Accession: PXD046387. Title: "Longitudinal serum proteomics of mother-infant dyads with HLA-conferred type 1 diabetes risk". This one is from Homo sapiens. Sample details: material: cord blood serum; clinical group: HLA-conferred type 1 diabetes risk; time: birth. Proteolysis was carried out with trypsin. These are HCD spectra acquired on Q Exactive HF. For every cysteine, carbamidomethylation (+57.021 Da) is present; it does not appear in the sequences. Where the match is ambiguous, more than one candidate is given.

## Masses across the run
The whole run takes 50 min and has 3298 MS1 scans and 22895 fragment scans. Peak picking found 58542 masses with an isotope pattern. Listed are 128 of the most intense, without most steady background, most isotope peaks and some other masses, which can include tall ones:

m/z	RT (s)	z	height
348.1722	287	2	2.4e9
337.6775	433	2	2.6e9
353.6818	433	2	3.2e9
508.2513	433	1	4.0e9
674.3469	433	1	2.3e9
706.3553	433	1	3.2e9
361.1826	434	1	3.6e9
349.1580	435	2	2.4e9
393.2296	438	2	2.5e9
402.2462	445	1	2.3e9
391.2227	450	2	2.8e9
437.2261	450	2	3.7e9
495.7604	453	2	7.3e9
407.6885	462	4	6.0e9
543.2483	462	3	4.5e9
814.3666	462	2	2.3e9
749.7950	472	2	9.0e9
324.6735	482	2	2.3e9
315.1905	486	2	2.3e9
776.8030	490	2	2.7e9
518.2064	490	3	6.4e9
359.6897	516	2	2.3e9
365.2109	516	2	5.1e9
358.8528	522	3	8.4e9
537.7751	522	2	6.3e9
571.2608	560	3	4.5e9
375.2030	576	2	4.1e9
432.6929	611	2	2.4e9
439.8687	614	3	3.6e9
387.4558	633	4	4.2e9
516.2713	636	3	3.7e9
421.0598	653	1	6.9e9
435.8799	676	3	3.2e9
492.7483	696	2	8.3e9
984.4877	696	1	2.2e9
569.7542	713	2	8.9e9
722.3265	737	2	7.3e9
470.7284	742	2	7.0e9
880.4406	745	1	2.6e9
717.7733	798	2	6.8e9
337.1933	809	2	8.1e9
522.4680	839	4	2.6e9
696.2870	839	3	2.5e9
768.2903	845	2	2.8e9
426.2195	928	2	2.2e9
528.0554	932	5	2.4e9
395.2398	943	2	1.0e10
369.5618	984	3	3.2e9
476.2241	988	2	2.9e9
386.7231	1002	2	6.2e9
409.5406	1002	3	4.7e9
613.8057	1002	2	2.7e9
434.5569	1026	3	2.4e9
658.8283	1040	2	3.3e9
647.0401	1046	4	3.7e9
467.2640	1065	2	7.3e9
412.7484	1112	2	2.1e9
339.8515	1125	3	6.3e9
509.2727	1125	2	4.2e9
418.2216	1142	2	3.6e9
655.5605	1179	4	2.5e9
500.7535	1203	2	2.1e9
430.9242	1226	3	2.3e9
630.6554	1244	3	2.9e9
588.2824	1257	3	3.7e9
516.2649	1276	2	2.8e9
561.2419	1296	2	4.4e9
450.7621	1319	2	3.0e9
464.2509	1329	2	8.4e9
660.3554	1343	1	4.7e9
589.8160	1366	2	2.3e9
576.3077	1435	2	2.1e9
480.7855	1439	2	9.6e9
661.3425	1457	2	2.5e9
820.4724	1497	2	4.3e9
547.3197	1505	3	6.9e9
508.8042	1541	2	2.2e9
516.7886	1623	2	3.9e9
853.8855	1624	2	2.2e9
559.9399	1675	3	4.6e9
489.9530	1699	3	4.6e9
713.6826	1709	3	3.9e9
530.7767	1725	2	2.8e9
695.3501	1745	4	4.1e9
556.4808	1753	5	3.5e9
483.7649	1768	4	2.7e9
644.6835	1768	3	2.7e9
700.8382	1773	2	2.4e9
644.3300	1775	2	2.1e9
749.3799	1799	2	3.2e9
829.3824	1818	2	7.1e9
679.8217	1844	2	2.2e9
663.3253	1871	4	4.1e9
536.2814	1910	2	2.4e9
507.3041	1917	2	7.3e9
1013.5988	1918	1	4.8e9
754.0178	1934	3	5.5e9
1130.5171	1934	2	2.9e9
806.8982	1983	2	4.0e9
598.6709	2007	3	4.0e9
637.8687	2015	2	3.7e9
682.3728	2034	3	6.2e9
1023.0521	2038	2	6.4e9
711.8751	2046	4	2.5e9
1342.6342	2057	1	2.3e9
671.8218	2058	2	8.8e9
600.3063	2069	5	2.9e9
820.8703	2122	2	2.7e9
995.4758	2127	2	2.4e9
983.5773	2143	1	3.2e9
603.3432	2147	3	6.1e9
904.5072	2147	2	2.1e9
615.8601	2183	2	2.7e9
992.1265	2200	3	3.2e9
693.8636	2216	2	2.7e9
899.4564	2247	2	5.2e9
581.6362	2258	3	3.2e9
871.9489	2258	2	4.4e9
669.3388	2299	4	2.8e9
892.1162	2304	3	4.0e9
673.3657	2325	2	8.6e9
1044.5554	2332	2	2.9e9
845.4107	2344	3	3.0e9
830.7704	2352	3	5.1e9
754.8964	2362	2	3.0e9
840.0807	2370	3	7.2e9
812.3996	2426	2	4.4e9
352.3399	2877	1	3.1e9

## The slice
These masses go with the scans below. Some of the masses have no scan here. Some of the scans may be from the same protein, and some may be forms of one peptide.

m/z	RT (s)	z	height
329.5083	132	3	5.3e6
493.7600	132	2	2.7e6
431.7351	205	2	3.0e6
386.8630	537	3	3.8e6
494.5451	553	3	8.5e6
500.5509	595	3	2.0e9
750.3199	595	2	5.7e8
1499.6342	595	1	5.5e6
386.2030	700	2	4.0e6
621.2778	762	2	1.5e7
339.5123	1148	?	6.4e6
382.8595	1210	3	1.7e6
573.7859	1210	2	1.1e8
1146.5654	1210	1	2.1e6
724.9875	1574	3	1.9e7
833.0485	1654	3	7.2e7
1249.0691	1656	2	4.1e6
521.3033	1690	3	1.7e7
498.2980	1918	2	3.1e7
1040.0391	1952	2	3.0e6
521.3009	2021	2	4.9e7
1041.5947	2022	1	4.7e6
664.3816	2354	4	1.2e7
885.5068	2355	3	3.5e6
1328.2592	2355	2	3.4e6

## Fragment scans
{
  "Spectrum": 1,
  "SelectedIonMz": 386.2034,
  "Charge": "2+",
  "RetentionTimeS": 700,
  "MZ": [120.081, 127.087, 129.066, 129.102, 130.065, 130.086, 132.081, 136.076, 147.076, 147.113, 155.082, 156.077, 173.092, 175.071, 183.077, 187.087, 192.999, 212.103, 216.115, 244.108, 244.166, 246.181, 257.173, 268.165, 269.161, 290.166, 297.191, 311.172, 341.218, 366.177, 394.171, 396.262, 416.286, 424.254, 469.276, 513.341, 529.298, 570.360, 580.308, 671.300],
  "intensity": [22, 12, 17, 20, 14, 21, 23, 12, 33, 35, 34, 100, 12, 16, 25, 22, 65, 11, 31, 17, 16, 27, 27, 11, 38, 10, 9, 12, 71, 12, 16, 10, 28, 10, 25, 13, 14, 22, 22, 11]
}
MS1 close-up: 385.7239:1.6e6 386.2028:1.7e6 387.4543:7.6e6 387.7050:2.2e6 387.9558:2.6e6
Best candidate: SSQSLLH
Est. probability: 0.95
Runners-up: -
From: Immunoglobulin kappa variable 2D-29 (IGKV2D-29, A0A075B6S2) (or a close relative)
Ion assignments:
| m/z | ion |
|---|---|
| 147.076 | a2+ |
| 156.077 | y1+ |
| 175.071 | b2+ |
| 269.161 | y2+ |
| 290.166 | y5-H2O++ |
| 469.276 | y4+ |
| 580.308 | y5-NH3+ |

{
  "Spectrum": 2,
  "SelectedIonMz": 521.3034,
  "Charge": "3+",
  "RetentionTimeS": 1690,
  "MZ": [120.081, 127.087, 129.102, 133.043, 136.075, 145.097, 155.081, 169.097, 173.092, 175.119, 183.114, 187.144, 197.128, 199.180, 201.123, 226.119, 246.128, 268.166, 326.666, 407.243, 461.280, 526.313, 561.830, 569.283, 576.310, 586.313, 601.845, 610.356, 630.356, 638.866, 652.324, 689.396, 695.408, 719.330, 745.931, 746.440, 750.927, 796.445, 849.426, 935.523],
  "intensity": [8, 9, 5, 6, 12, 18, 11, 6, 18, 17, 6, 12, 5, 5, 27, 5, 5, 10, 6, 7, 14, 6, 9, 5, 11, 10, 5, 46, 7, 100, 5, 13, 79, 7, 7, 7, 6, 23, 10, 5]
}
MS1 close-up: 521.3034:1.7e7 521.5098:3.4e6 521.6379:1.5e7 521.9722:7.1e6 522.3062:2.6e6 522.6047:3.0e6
Best candidate: ATLGPAVRPLPWQR
Est. probability: 0.99
Runners-up: -
From: Complement factor D (CFD, P00746)
Ion assignments:
| m/z | ion |
|---|---|
| 145.097 | a2+ |
| 155.081 | b2-H2O+ |
| 169.097 | int. PA |
| 173.092 | b2+ |
| 175.119 | y1+ |
| 226.119 | int. GPA |
| 268.166 | b3-H2O+ |
| 526.313 | y8++ |
| 561.830 | y9++ |
| 569.283 | y4-NH3+ |
| 586.313 | y4+ |
| 601.845 | y10-NH3++ |
| 610.356 | b7+ |
| 638.866 | y11++ |
| 695.408 | y12++ |
| 745.931 | y13++ |
| 746.440 | y13++ isotope |
| 796.445 | y6+ |
| 935.523 | y7-NH3+ |

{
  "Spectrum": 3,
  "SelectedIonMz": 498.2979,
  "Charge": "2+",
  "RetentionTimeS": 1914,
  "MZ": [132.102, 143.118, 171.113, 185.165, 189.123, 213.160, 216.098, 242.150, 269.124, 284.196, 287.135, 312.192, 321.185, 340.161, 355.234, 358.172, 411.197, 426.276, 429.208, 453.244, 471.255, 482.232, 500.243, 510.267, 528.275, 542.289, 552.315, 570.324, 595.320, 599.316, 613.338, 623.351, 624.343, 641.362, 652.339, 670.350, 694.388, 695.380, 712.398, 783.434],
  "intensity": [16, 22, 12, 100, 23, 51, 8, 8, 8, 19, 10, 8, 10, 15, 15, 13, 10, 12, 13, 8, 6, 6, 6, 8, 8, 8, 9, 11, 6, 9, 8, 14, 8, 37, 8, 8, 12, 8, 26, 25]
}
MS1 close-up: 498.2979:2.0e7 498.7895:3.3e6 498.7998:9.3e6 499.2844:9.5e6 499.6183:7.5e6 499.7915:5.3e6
Best candidate: unknown

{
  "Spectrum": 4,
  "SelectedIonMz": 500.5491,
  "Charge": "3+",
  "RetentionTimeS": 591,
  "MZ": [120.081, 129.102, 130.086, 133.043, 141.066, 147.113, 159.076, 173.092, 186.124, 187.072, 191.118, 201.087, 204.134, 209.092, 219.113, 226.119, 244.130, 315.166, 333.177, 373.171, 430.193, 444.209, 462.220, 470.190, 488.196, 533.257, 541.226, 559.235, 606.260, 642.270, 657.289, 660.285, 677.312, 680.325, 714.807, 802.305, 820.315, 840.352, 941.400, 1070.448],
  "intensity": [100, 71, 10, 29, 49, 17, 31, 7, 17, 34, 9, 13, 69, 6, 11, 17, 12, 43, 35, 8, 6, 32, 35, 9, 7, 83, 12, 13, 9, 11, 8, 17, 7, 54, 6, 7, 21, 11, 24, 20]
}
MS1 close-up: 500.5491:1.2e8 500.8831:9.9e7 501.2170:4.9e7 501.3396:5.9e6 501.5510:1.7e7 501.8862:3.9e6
Best candidate: ADDKETCFAEEGK
Est. probability: 0.99
Runners-up: -
From: Albumin (ALB, P02768)
Ion assignments:
| m/z | ion |
|---|---|
| 120.081 | Imm-F |
| 129.102 | y1-H2O+ |
| 130.086 | y1-NH3+ |
| 133.043 | Imm-C(cam) |
| 147.113 | y1+ |
| 159.076 | a2+ |
| 173.092 | int. AE-CO |
| 186.124 | y2-H2O+ |
| 187.072 | b2+ |
| 191.118 | int. FA-CO |
| 201.087 | int. AE |
| 204.134 | y2+ |
| 219.113 | int. FA |
| 244.130 | int. DK |
| 315.166 | y3-H2O+ |
| 333.177 | y3+ |
| 373.171 | int. DKE |
| 430.193 | b4+ |
| 444.209 | y4-H2O+ |
| 462.220 | y4+ |
| 488.196 | int. DDKE |
| 533.257 | y5+ |
| 541.226 | b5-H2O+ |
| 559.235 | b5+ |
| 642.270 | b6-H2O+ |
| 657.289 | y11++ |
| 660.285 | b6+ |
| 680.325 | y6+ |
| 714.807 | y12++ |
| 802.305 | b7-H2O+ |
| 820.315 | b7+ |
| 840.352 | y7+ |
| 941.400 | y8+ |
| 1070.448 | y9+ |

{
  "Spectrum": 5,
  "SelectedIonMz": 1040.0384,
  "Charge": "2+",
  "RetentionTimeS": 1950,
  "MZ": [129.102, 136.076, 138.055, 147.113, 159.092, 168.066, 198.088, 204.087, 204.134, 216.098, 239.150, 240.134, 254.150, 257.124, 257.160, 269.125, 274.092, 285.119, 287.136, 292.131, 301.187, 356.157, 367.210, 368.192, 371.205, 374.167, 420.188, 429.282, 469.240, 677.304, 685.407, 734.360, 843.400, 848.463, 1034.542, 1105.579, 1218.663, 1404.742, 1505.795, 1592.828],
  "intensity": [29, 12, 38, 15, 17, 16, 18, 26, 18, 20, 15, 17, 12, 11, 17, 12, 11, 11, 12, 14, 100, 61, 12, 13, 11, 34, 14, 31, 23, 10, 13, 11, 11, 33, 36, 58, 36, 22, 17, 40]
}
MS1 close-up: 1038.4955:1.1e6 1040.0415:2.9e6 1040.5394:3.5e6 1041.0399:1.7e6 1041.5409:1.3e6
Best candidate: no confident match

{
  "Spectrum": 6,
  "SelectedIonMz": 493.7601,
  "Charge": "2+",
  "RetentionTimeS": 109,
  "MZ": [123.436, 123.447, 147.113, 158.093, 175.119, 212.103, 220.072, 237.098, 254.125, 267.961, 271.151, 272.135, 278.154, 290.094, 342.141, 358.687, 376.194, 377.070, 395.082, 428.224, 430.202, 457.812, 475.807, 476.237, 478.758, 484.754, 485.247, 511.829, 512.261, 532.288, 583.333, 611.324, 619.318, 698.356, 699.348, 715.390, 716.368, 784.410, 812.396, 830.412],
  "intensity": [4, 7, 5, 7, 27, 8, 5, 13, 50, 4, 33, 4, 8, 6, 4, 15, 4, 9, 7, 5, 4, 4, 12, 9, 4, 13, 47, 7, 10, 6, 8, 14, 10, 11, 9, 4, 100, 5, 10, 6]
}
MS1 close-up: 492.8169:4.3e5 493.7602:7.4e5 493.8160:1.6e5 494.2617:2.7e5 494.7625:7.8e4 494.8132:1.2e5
Best candidate: NRPSGVSNR
Est. probability: 0.99
Runners-up: -
From: Immunoglobulin lambda variable 2-14 (IGLV2-14, P01704)
Ion assignments:
| m/z | ion |
|---|---|
| 158.093 | y1-NH3+ |
| 175.119 | y1+ |
| 254.125 | b2-NH3+ |
| 271.151 | b2+ |
| 272.135 | y2-NH3+ |
| 358.687 | y7++ |
| 376.194 | y3+ |
| 428.224 | y8-NH3++ |
| 484.754 | precursor-H2O++ |
| 485.247 | precursor-NH3++ |
| 512.261 | b5+ |
| 532.288 | y5+ |
| 583.333 | a6+ |
| 611.324 | b6+ |
| 619.318 | y6+ |
| 698.356 | b7+ |
| 699.348 | y7-NH3+ |
| 716.368 | y7+ |
| 784.410 | a8+ |
| 812.396 | b8+ |

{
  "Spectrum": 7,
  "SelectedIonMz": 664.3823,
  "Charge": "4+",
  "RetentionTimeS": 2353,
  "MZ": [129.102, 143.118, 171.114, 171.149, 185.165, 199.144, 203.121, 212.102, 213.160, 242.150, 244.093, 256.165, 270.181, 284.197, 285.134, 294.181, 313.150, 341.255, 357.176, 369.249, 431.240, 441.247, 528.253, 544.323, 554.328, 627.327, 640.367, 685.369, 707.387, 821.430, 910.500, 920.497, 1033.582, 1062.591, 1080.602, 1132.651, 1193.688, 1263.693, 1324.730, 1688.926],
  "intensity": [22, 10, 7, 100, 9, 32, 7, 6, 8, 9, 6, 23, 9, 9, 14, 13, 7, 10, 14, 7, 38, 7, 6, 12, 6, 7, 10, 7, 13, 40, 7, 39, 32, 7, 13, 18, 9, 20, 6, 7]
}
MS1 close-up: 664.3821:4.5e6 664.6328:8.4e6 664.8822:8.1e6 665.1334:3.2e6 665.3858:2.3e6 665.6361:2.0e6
Best candidate: VVGLIQDLKPNTIMVLVNYIHFK
Est. probability: 0.99
Runners-up: -
From: Thyroxine-binding globulin (SERPINA7, P05543)
Ion assignments:
| m/z | ion |
|---|---|
| 129.102 | y1-H2O+ |
| 143.118 | int. GL-CO |
| 171.114 | int. GL |
| 171.149 | a2+ |
| 185.165 | int. VL-CO |
| 199.144 | b2+ |
| 212.102 | int. PN |
| 213.160 | int. VL |
| 242.150 | int. IQ |
| 244.093 | int. QD |
| 256.165 | b3+ |
| 270.181 | int. VGL |
| 284.197 | int. GLI |
| 285.134 | int. HF |
| 294.181 | y2+ |
| 313.150 | int. PNT |
| 341.255 | a4+ |
| 357.176 | int. IQD |
| 369.249 | b4+ |
| 431.240 | y3+ |
| 441.247 | int. KPNT |
| 528.253 | int. NYIH |
| 544.323 | y4+ |
| 707.387 | y5+ |
| 821.430 | y6+ |
| 920.497 | y7+ |
| 1033.582 | y8+ |
| 1132.651 | y9+ |
| 1263.693 | y10+ |
| 1688.926 | y14+ |

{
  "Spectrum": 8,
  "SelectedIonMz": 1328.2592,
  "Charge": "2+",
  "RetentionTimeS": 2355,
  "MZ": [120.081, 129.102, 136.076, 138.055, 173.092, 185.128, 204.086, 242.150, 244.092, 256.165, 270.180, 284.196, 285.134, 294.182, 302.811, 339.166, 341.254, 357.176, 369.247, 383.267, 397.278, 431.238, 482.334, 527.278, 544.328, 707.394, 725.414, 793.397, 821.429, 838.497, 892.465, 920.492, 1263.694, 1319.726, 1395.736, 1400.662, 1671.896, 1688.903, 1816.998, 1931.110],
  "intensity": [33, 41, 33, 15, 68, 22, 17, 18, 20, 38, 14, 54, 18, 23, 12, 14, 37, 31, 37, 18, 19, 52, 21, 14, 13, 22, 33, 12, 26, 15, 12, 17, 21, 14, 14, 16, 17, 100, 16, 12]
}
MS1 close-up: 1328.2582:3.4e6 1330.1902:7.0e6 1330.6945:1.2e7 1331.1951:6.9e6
Best candidate: VVGLIQDLKPNTIMVLVNYIHFK with an M+1 precursor
Est. probability: 0.99
Runners-up: -
From: Thyroxine-binding globulin (SERPINA7, P05543)
Ion assignments:
| m/z | ion |
|---|---|
| 120.081 | Imm-F |
| 129.102 | y1-H2O+ |
| 136.076 | Imm-Y |
| 242.150 | int. IQ |
| 244.092 | int. QD |
| 256.165 | b3+ |
| 270.180 | int. VGL |
| 284.196 | int. GLI |
| 285.134 | int. HF |
| 294.182 | y2+ |
| 341.254 | a4+ |
| 357.176 | int. IQD |
| 369.247 | b4+ |
| 383.267 | int. VGLI |
| 431.238 | y3+ |
| 482.334 | b5+ |
| 544.328 | y4+ |
| 707.394 | y5+ |
| 725.414 | b7+ |
| 821.429 | y6+ |
| 838.497 | b8+ |
| 920.492 | y7+ |
| 1263.694 | y10+ |
| 1671.896 | y14-NH3+ |
| 1688.903 | y14+ |
| 1816.998 | y15+ |
| 1931.110 | b18-NH3+ |

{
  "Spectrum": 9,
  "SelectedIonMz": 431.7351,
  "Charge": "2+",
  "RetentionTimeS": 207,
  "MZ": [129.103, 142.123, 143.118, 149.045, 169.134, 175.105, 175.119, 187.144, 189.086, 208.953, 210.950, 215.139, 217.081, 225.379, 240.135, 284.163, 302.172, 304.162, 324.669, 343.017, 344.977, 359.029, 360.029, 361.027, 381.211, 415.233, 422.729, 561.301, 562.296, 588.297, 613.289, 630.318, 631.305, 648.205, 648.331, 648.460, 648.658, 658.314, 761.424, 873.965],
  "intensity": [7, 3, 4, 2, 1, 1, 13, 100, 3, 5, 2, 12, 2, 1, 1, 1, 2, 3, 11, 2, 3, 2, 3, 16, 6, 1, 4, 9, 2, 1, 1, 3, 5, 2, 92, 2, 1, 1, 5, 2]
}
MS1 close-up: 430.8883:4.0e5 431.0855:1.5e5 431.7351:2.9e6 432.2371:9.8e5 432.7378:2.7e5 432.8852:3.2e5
Best candidate: TLSEKER
Est. probability: 0.98
Runners-up: -
From: Albumin (ALB, P02768)
Ion assignments:
| m/z | ion |
|---|---|
| 175.119 | y1+ |
| 187.144 | a2+ |
| 189.086 | int. SE-CO |
| 215.139 | b2+ |
| 217.081 | int. SE |
| 284.163 | b3-H2O+ |
| 302.172 | b3+ |
| 304.162 | y2+ |
| 324.669 | y5++ |
| 381.211 | y6++ |
| 415.233 | y3-NH3+ |
| 422.729 | precursor-H2O++ |
| 561.301 | y4+ |
| 630.318 | y5-H2O+ |
| 631.305 | y5-NH3+ |
| 648.331 | y5+ |

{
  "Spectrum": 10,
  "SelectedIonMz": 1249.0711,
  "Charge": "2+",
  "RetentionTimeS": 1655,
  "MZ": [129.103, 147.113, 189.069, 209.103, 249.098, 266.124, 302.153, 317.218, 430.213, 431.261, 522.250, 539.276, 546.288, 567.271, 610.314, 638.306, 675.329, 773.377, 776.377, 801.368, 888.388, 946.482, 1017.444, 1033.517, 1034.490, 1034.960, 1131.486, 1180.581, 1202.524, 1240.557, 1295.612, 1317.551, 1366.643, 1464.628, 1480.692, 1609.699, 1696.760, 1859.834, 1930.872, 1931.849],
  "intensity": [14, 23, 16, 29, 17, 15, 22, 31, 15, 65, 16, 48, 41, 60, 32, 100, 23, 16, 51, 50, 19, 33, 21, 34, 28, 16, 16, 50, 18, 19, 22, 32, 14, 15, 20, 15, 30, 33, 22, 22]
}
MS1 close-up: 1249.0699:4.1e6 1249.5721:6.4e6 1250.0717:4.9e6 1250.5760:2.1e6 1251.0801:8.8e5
Best candidate: MGIQHAYSENADFSGLTEDNGLK
Est. probability: 0.99
Runners-up: -
From: Thyroxine-binding globulin (SERPINA7, P05543)
Ion assignments:
| m/z | ion |
|---|---|
| 129.103 | y1-H2O+ |
| 147.113 | y1+ |
| 189.069 | b2+ |
| 209.103 | int. HA |
| 266.124 | int. QH |
| 302.153 | b3+ |
| 317.218 | y3+ |
| 430.213 | b4+ |
| 431.261 | y4+ |
| 539.276 | a5+ |
| 546.288 | y5+ |
| 567.271 | b5+ |
| 610.314 | a6+ |
| 638.306 | b6+ |
| 675.329 | y6+ |
| 773.377 | a7+ |
| 776.377 | y7+ |
| 801.368 | b7+ |
| 946.482 | y9+ |
| 1017.444 | b9+ |
| 1033.517 | y10+ |
| 1131.486 | b10+ |
| 1180.581 | y11+ |
| 1202.524 | b11+ |
| 1240.557 | precursor-NH3++ |
| 1295.612 | y12+ |
| 1317.551 | b12+ |
| 1366.643 | y13+ |
| 1464.628 | b13+ |
| 1480.692 | y14+ |
| 1696.760 | y16+ |
| 1859.834 | y17+ |
| 1930.872 | y18+ |

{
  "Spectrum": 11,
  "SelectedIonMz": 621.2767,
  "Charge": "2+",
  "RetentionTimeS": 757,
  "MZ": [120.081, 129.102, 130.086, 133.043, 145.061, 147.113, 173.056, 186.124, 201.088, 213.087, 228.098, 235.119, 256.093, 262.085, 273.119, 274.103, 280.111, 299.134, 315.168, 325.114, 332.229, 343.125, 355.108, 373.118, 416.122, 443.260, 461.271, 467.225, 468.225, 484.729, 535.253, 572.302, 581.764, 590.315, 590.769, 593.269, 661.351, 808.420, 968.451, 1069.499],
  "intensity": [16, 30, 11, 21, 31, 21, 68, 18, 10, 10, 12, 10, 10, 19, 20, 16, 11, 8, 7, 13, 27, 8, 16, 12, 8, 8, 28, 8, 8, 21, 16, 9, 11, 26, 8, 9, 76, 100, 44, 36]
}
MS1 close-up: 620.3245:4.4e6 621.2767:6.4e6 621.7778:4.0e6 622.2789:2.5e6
Best candidate: (carb)-ETCFAEEGKK
Est. probability: 0.90
Runners-up: -
From: Albumin (ALB, P02768)
Ion assignments:
| m/z | ion |
|---|---|
| 120.081 | Imm-F |
| 129.102 | y1-H2O+ |
| 130.086 | y1-NH3+ |
| 133.043 | Imm-C(cam) |
| 145.061 | a1+ |
| 147.113 | y1+ |
| 173.056 | b1+ |
| 186.124 | int. GK |
| 201.088 | int. AE |
| 256.093 | b2-H2O+ |
| 262.085 | int. TC |
| 274.103 | b2+ |
| 315.168 | int. EGK |
| 332.229 | y3+ |
| 416.122 | b3-H2O+ |
| 443.260 | y4-H2O+ |
| 461.271 | y4+ |
| 484.729 | y8++ |
| 535.253 | y9++ |
| 572.302 | y5-H2O+ |
| 590.315 | y5+ |
| 661.351 | y6+ |
| 808.420 | y7+ |
| 968.451 | y8+ |
| 1069.499 | y9+ |

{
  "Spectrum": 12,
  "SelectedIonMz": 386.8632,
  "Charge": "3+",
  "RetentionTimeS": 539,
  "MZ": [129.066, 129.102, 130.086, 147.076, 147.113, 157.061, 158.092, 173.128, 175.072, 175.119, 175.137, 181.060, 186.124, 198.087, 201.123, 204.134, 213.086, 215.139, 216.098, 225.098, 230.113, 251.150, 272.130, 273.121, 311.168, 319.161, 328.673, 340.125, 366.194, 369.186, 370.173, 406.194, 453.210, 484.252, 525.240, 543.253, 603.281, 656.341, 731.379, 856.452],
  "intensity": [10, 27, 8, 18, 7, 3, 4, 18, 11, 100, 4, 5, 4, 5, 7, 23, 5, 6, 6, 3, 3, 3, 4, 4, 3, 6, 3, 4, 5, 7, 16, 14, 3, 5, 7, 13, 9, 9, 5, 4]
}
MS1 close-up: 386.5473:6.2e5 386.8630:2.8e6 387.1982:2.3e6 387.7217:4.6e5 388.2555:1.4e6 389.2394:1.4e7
Against scan 1, the neutral mass is about 387.18 Da heavier. Recurring here: that scan's b2+. Moved by the same mass: scan 1's y1+ to 543.253 (y5+ here), y2+ to 656.341 (y6+ here), y4+ to 856.452 (y8+ here).
Best candidate: SSQSLLHSDGK
Est. probability: 0.99
Runners-up: -
From: Immunoglobulin kappa variable 2D-29 (IGKV2D-29, A0A075B6S2) (or a close relative)
Ion assignments:
| m/z | ion |
|---|---|
| 129.102 | y1-H2O+ |
| 130.086 | y1-NH3+ |
| 147.076 | a2+ |
| 147.113 | y1+ |
| 157.061 | b2-H2O+ |
| 175.072 | b2+ |
| 186.124 | y2-H2O+ |
| 204.134 | y2+ |
| 272.130 | y5++ |
| 319.161 | y3+ |
| 328.673 | y6++ |
| 340.125 | int. HSD |
| 406.194 | y4+ |
| 453.210 | int. LHSD |
| 525.240 | y5-H2O+ |
| 543.253 | y5+ |
| 656.341 | y6+ |
| 856.452 | y8+ |

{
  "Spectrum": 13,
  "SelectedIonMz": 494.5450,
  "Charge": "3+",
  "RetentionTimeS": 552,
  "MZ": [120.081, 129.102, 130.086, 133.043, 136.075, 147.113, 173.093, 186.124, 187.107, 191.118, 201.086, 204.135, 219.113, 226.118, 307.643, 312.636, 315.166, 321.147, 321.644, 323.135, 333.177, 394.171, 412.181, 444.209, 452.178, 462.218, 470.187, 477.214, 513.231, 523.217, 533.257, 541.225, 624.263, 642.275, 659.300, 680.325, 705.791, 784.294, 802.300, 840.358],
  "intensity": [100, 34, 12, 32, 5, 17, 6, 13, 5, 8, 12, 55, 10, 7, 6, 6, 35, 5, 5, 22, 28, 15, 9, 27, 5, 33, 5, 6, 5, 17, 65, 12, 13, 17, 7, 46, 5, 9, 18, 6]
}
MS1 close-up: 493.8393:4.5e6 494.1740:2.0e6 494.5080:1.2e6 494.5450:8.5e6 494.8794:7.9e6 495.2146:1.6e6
Best candidate: AD(-h2o)DKETCFAEEGK
Est. probability: 0.40
Runners-up: ADD(-h2o)KETCFAEEGK - 0.40; ADDKE(-h2o)TCFAEEGK - 0.05; other - 0.15
The site of the modification is ambiguous.
From: Albumin (ALB, P02768)
Ion assignments for the leading candidate:
| m/z | ion |
|---|---|
| 120.081 | Imm-F |
| 129.102 | y1-H2O+ |
| 130.086 | y1-NH3+ |
| 133.043 | Imm-C(cam) |
| 147.113 | y1+ |
| 173.093 | int. AE-CO |
| 186.124 | y2-H2O+ |
| 187.107 | y2-NH3+ |
| 191.118 | int. FA-CO |
| 201.086 | int. AE |
| 204.135 | y2+ |
| 219.113 | int. FA |
| 312.636 | b6-H2O++ |
| 315.166 | y3-H2O+ |
| 321.644 | b6++ |
| 333.177 | y3+ |
| 394.171 | b4-H2O+ |
| 412.181 | b4+ |
| 444.209 | y4-H2O+ |
| 462.218 | y4+ |
| 470.187 | int. D(-h2o)DKE |
| 513.231 | a5+ |
| 523.217 | b5-H2O+ |
| 533.257 | y5+ |
| 541.225 | b5+ |
| 624.263 | b6-H2O+ |
| 642.275 | b6+ |
| 680.325 | y6+ |
| 705.791 | y12++ |
| 784.294 | b7-H2O+ |
| 802.300 | b7+ |
| 840.358 | y7+ |

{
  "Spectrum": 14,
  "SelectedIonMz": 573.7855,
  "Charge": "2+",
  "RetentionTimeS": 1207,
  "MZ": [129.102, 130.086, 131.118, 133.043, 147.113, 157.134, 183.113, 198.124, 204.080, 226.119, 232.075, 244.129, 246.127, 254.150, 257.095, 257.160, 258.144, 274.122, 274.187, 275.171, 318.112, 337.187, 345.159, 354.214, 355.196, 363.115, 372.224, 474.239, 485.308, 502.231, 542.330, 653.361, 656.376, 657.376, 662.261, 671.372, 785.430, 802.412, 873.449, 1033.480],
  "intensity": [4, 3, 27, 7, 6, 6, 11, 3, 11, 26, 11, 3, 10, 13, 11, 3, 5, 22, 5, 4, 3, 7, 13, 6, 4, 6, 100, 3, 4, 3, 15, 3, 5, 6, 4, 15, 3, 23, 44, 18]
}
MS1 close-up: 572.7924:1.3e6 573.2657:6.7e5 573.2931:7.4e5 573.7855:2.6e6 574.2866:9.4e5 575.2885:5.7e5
Best candidate: ICAMEGLPQK
Est. probability: 0.99
Runners-up: -
From: Afamin (AFM, P43652)
Ion assignments:
| m/z | ion |
|---|---|
| 129.102 | y1-H2O+ |
| 130.086 | y1-NH3+ |
| 133.043 | Imm-C(cam) |
| 147.113 | y1+ |
| 198.124 | int. PQ-CO |
| 204.080 | int. CA-CO |
| 226.119 | int. PQ |
| 232.075 | int. CA |
| 246.127 | a2+ |
| 257.160 | y2-H2O+ |
| 258.144 | y2-NH3+ |
| 274.122 | b2+ |
| 275.171 | y2+ |
| 318.112 | int. MEG |
| 345.159 | b3+ |
| 354.214 | y3-H2O+ |
| 355.196 | y3-NH3+ |
| 363.115 | int. CAM |
| 372.224 | y3+ |
| 485.308 | y4+ |
| 542.330 | y5+ |
| 653.361 | y6-H2O+ |
| 662.261 | b6+ |
| 671.372 | y6+ |
| 802.412 | y7+ |
| 873.449 | y8+ |
| 1033.480 | y9+ |

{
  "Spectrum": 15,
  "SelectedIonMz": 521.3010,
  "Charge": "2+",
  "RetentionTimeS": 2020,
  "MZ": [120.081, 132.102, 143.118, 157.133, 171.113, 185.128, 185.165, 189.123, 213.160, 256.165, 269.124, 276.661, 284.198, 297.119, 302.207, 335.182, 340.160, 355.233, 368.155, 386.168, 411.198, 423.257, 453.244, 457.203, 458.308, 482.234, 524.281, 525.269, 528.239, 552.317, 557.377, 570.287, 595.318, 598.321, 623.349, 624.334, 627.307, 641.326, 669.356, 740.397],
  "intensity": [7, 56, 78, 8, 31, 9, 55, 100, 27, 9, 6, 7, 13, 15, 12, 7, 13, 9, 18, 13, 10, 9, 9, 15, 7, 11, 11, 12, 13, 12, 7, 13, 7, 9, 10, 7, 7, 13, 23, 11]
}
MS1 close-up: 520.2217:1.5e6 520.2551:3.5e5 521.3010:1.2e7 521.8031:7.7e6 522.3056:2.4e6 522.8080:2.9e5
Best candidate: LVAAS(fo)QAALGL
Est. probability: 0.85
Runners-up: other - 0.15
From: Albumin (ALB, P02768)
Ion assignments:
| m/z | ion |
|---|---|
| 132.102 | y1+ |
| 157.133 | int. AL-CO |
| 171.113 | y2-H2O+ |
| 185.128 | int. AL |
| 185.165 | a2+ |
| 189.123 | y2+ |
| 213.160 | b2+ |
| 256.165 | int. AAL |
| 284.198 | b3+ |
| 302.207 | y3+ |
| 355.233 | b4+ |
| 386.168 | int. AAS(fo)Q |
| 598.321 | b6+ |
| 669.356 | b7+ |
| 740.397 | b8+ |

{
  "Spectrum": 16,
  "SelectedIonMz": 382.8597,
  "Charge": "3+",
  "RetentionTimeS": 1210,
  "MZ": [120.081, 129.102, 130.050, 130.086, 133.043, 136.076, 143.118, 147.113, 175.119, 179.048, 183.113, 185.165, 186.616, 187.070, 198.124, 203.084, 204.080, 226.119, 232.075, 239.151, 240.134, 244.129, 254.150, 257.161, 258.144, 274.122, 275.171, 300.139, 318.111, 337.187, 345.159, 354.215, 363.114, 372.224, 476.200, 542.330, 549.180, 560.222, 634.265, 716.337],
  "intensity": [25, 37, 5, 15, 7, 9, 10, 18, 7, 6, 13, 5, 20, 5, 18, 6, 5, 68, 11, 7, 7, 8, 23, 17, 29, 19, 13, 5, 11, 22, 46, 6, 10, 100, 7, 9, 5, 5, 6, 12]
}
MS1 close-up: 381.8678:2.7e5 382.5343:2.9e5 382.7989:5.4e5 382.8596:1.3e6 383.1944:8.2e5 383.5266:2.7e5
The same neutral mass as scan 14, in a different charge state and at about the same time. Shared peaks include scan 14's b2+, b3+, y1+, y2+, y3+ and y5+.
Best candidate: ICAMEGLPQK
Est. probability: 0.99
Runners-up: -
From: Afamin (AFM, P43652)
Ion assignments:
| m/z | ion |
|---|---|
| 129.102 | y1-H2O+ |
| 130.086 | y1-NH3+ |
| 133.043 | Imm-C(cam) |
| 147.113 | y1+ |
| 186.616 | y3++ |
| 187.070 | int. EG |
| 198.124 | int. PQ-CO |
| 203.084 | int. AM |
| 204.080 | int. CA-CO |
| 226.119 | int. PQ |
| 232.075 | int. CA |
| 257.161 | y2-H2O+ |
| 258.144 | y2-NH3+ |
| 274.122 | b2+ |
| 275.171 | y2+ |
| 318.111 | int. MEG |
| 345.159 | b3+ |
| 354.215 | y3-H2O+ |
| 363.114 | int. CAM |
| 372.224 | y3+ |
| 476.200 | b4+ |
| 542.330 | y5+ |

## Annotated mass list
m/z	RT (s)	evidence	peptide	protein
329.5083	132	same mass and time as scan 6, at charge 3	NRPSGVSNR	IGLV2-14
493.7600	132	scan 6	NRPSGVSNR	IGLV2-14
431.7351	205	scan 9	TLSEKER	ALB
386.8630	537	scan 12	SSQSLLHSDGK	IGKV2D-29 (or a close relative)
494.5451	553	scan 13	AD(-h2o)DKETCFAEEGK (site uncertain)	ALB
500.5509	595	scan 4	ADDKETCFAEEGK	ALB
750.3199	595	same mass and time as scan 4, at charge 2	ADDKETCFAEEGK	ALB
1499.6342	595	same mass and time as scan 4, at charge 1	ADDKETCFAEEGK	ALB
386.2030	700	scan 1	SSQSLLH	IGKV2D-29 (or a close relative)
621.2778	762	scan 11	(carb)-ETCFAEEGKK	ALB
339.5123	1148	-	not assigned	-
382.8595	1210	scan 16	ICAMEGLPQK	AFM
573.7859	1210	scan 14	ICAMEGLPQK	AFM
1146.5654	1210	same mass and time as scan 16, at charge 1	ICAMEGLPQK	AFM
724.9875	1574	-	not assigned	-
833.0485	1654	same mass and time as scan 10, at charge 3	MGIQHAYSENADFSGLTEDNGLK	SERPINA7
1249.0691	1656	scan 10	MGIQHAYSENADFSGLTEDNGLK	SERPINA7
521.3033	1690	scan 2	ATLGPAVRPLPWQR	CFD
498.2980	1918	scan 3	not assigned	-
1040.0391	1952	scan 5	not assigned	-
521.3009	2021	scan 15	LVAAS(fo)QAALGL	ALB
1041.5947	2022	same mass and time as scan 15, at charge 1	LVAAS(fo)QAALGL	ALB
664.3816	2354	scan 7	VVGLIQDLKPNTIMVLVNYIHFK	SERPINA7
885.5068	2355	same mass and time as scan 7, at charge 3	VVGLIQDLKPNTIMVLVNYIHFK	SERPINA7
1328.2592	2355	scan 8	VVGLIQDLKPNTIMVLVNYIHFK with an M+1 precursor	SERPINA7

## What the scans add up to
- Scans 1 and 12: 2 peptides of Immunoglobulin kappa variable 2D-29 (IGKV2D-29, A0A075B6S2). These scans cover residues 45-55 of its 120 residues. Each could also come from a close relative.
- Scans 4, 9, 11, 13 and 15: 4 peptides of Albumin (ALB, P02768). These scans cover residues 539-545 and 585-609 of its 609 residues.
- Scans 7, 8 and 10: 2 peptides of Thyroxine-binding globulin (SERPINA7, P05543). These scans cover residues 185-207 and 323-345 of its 415 residues.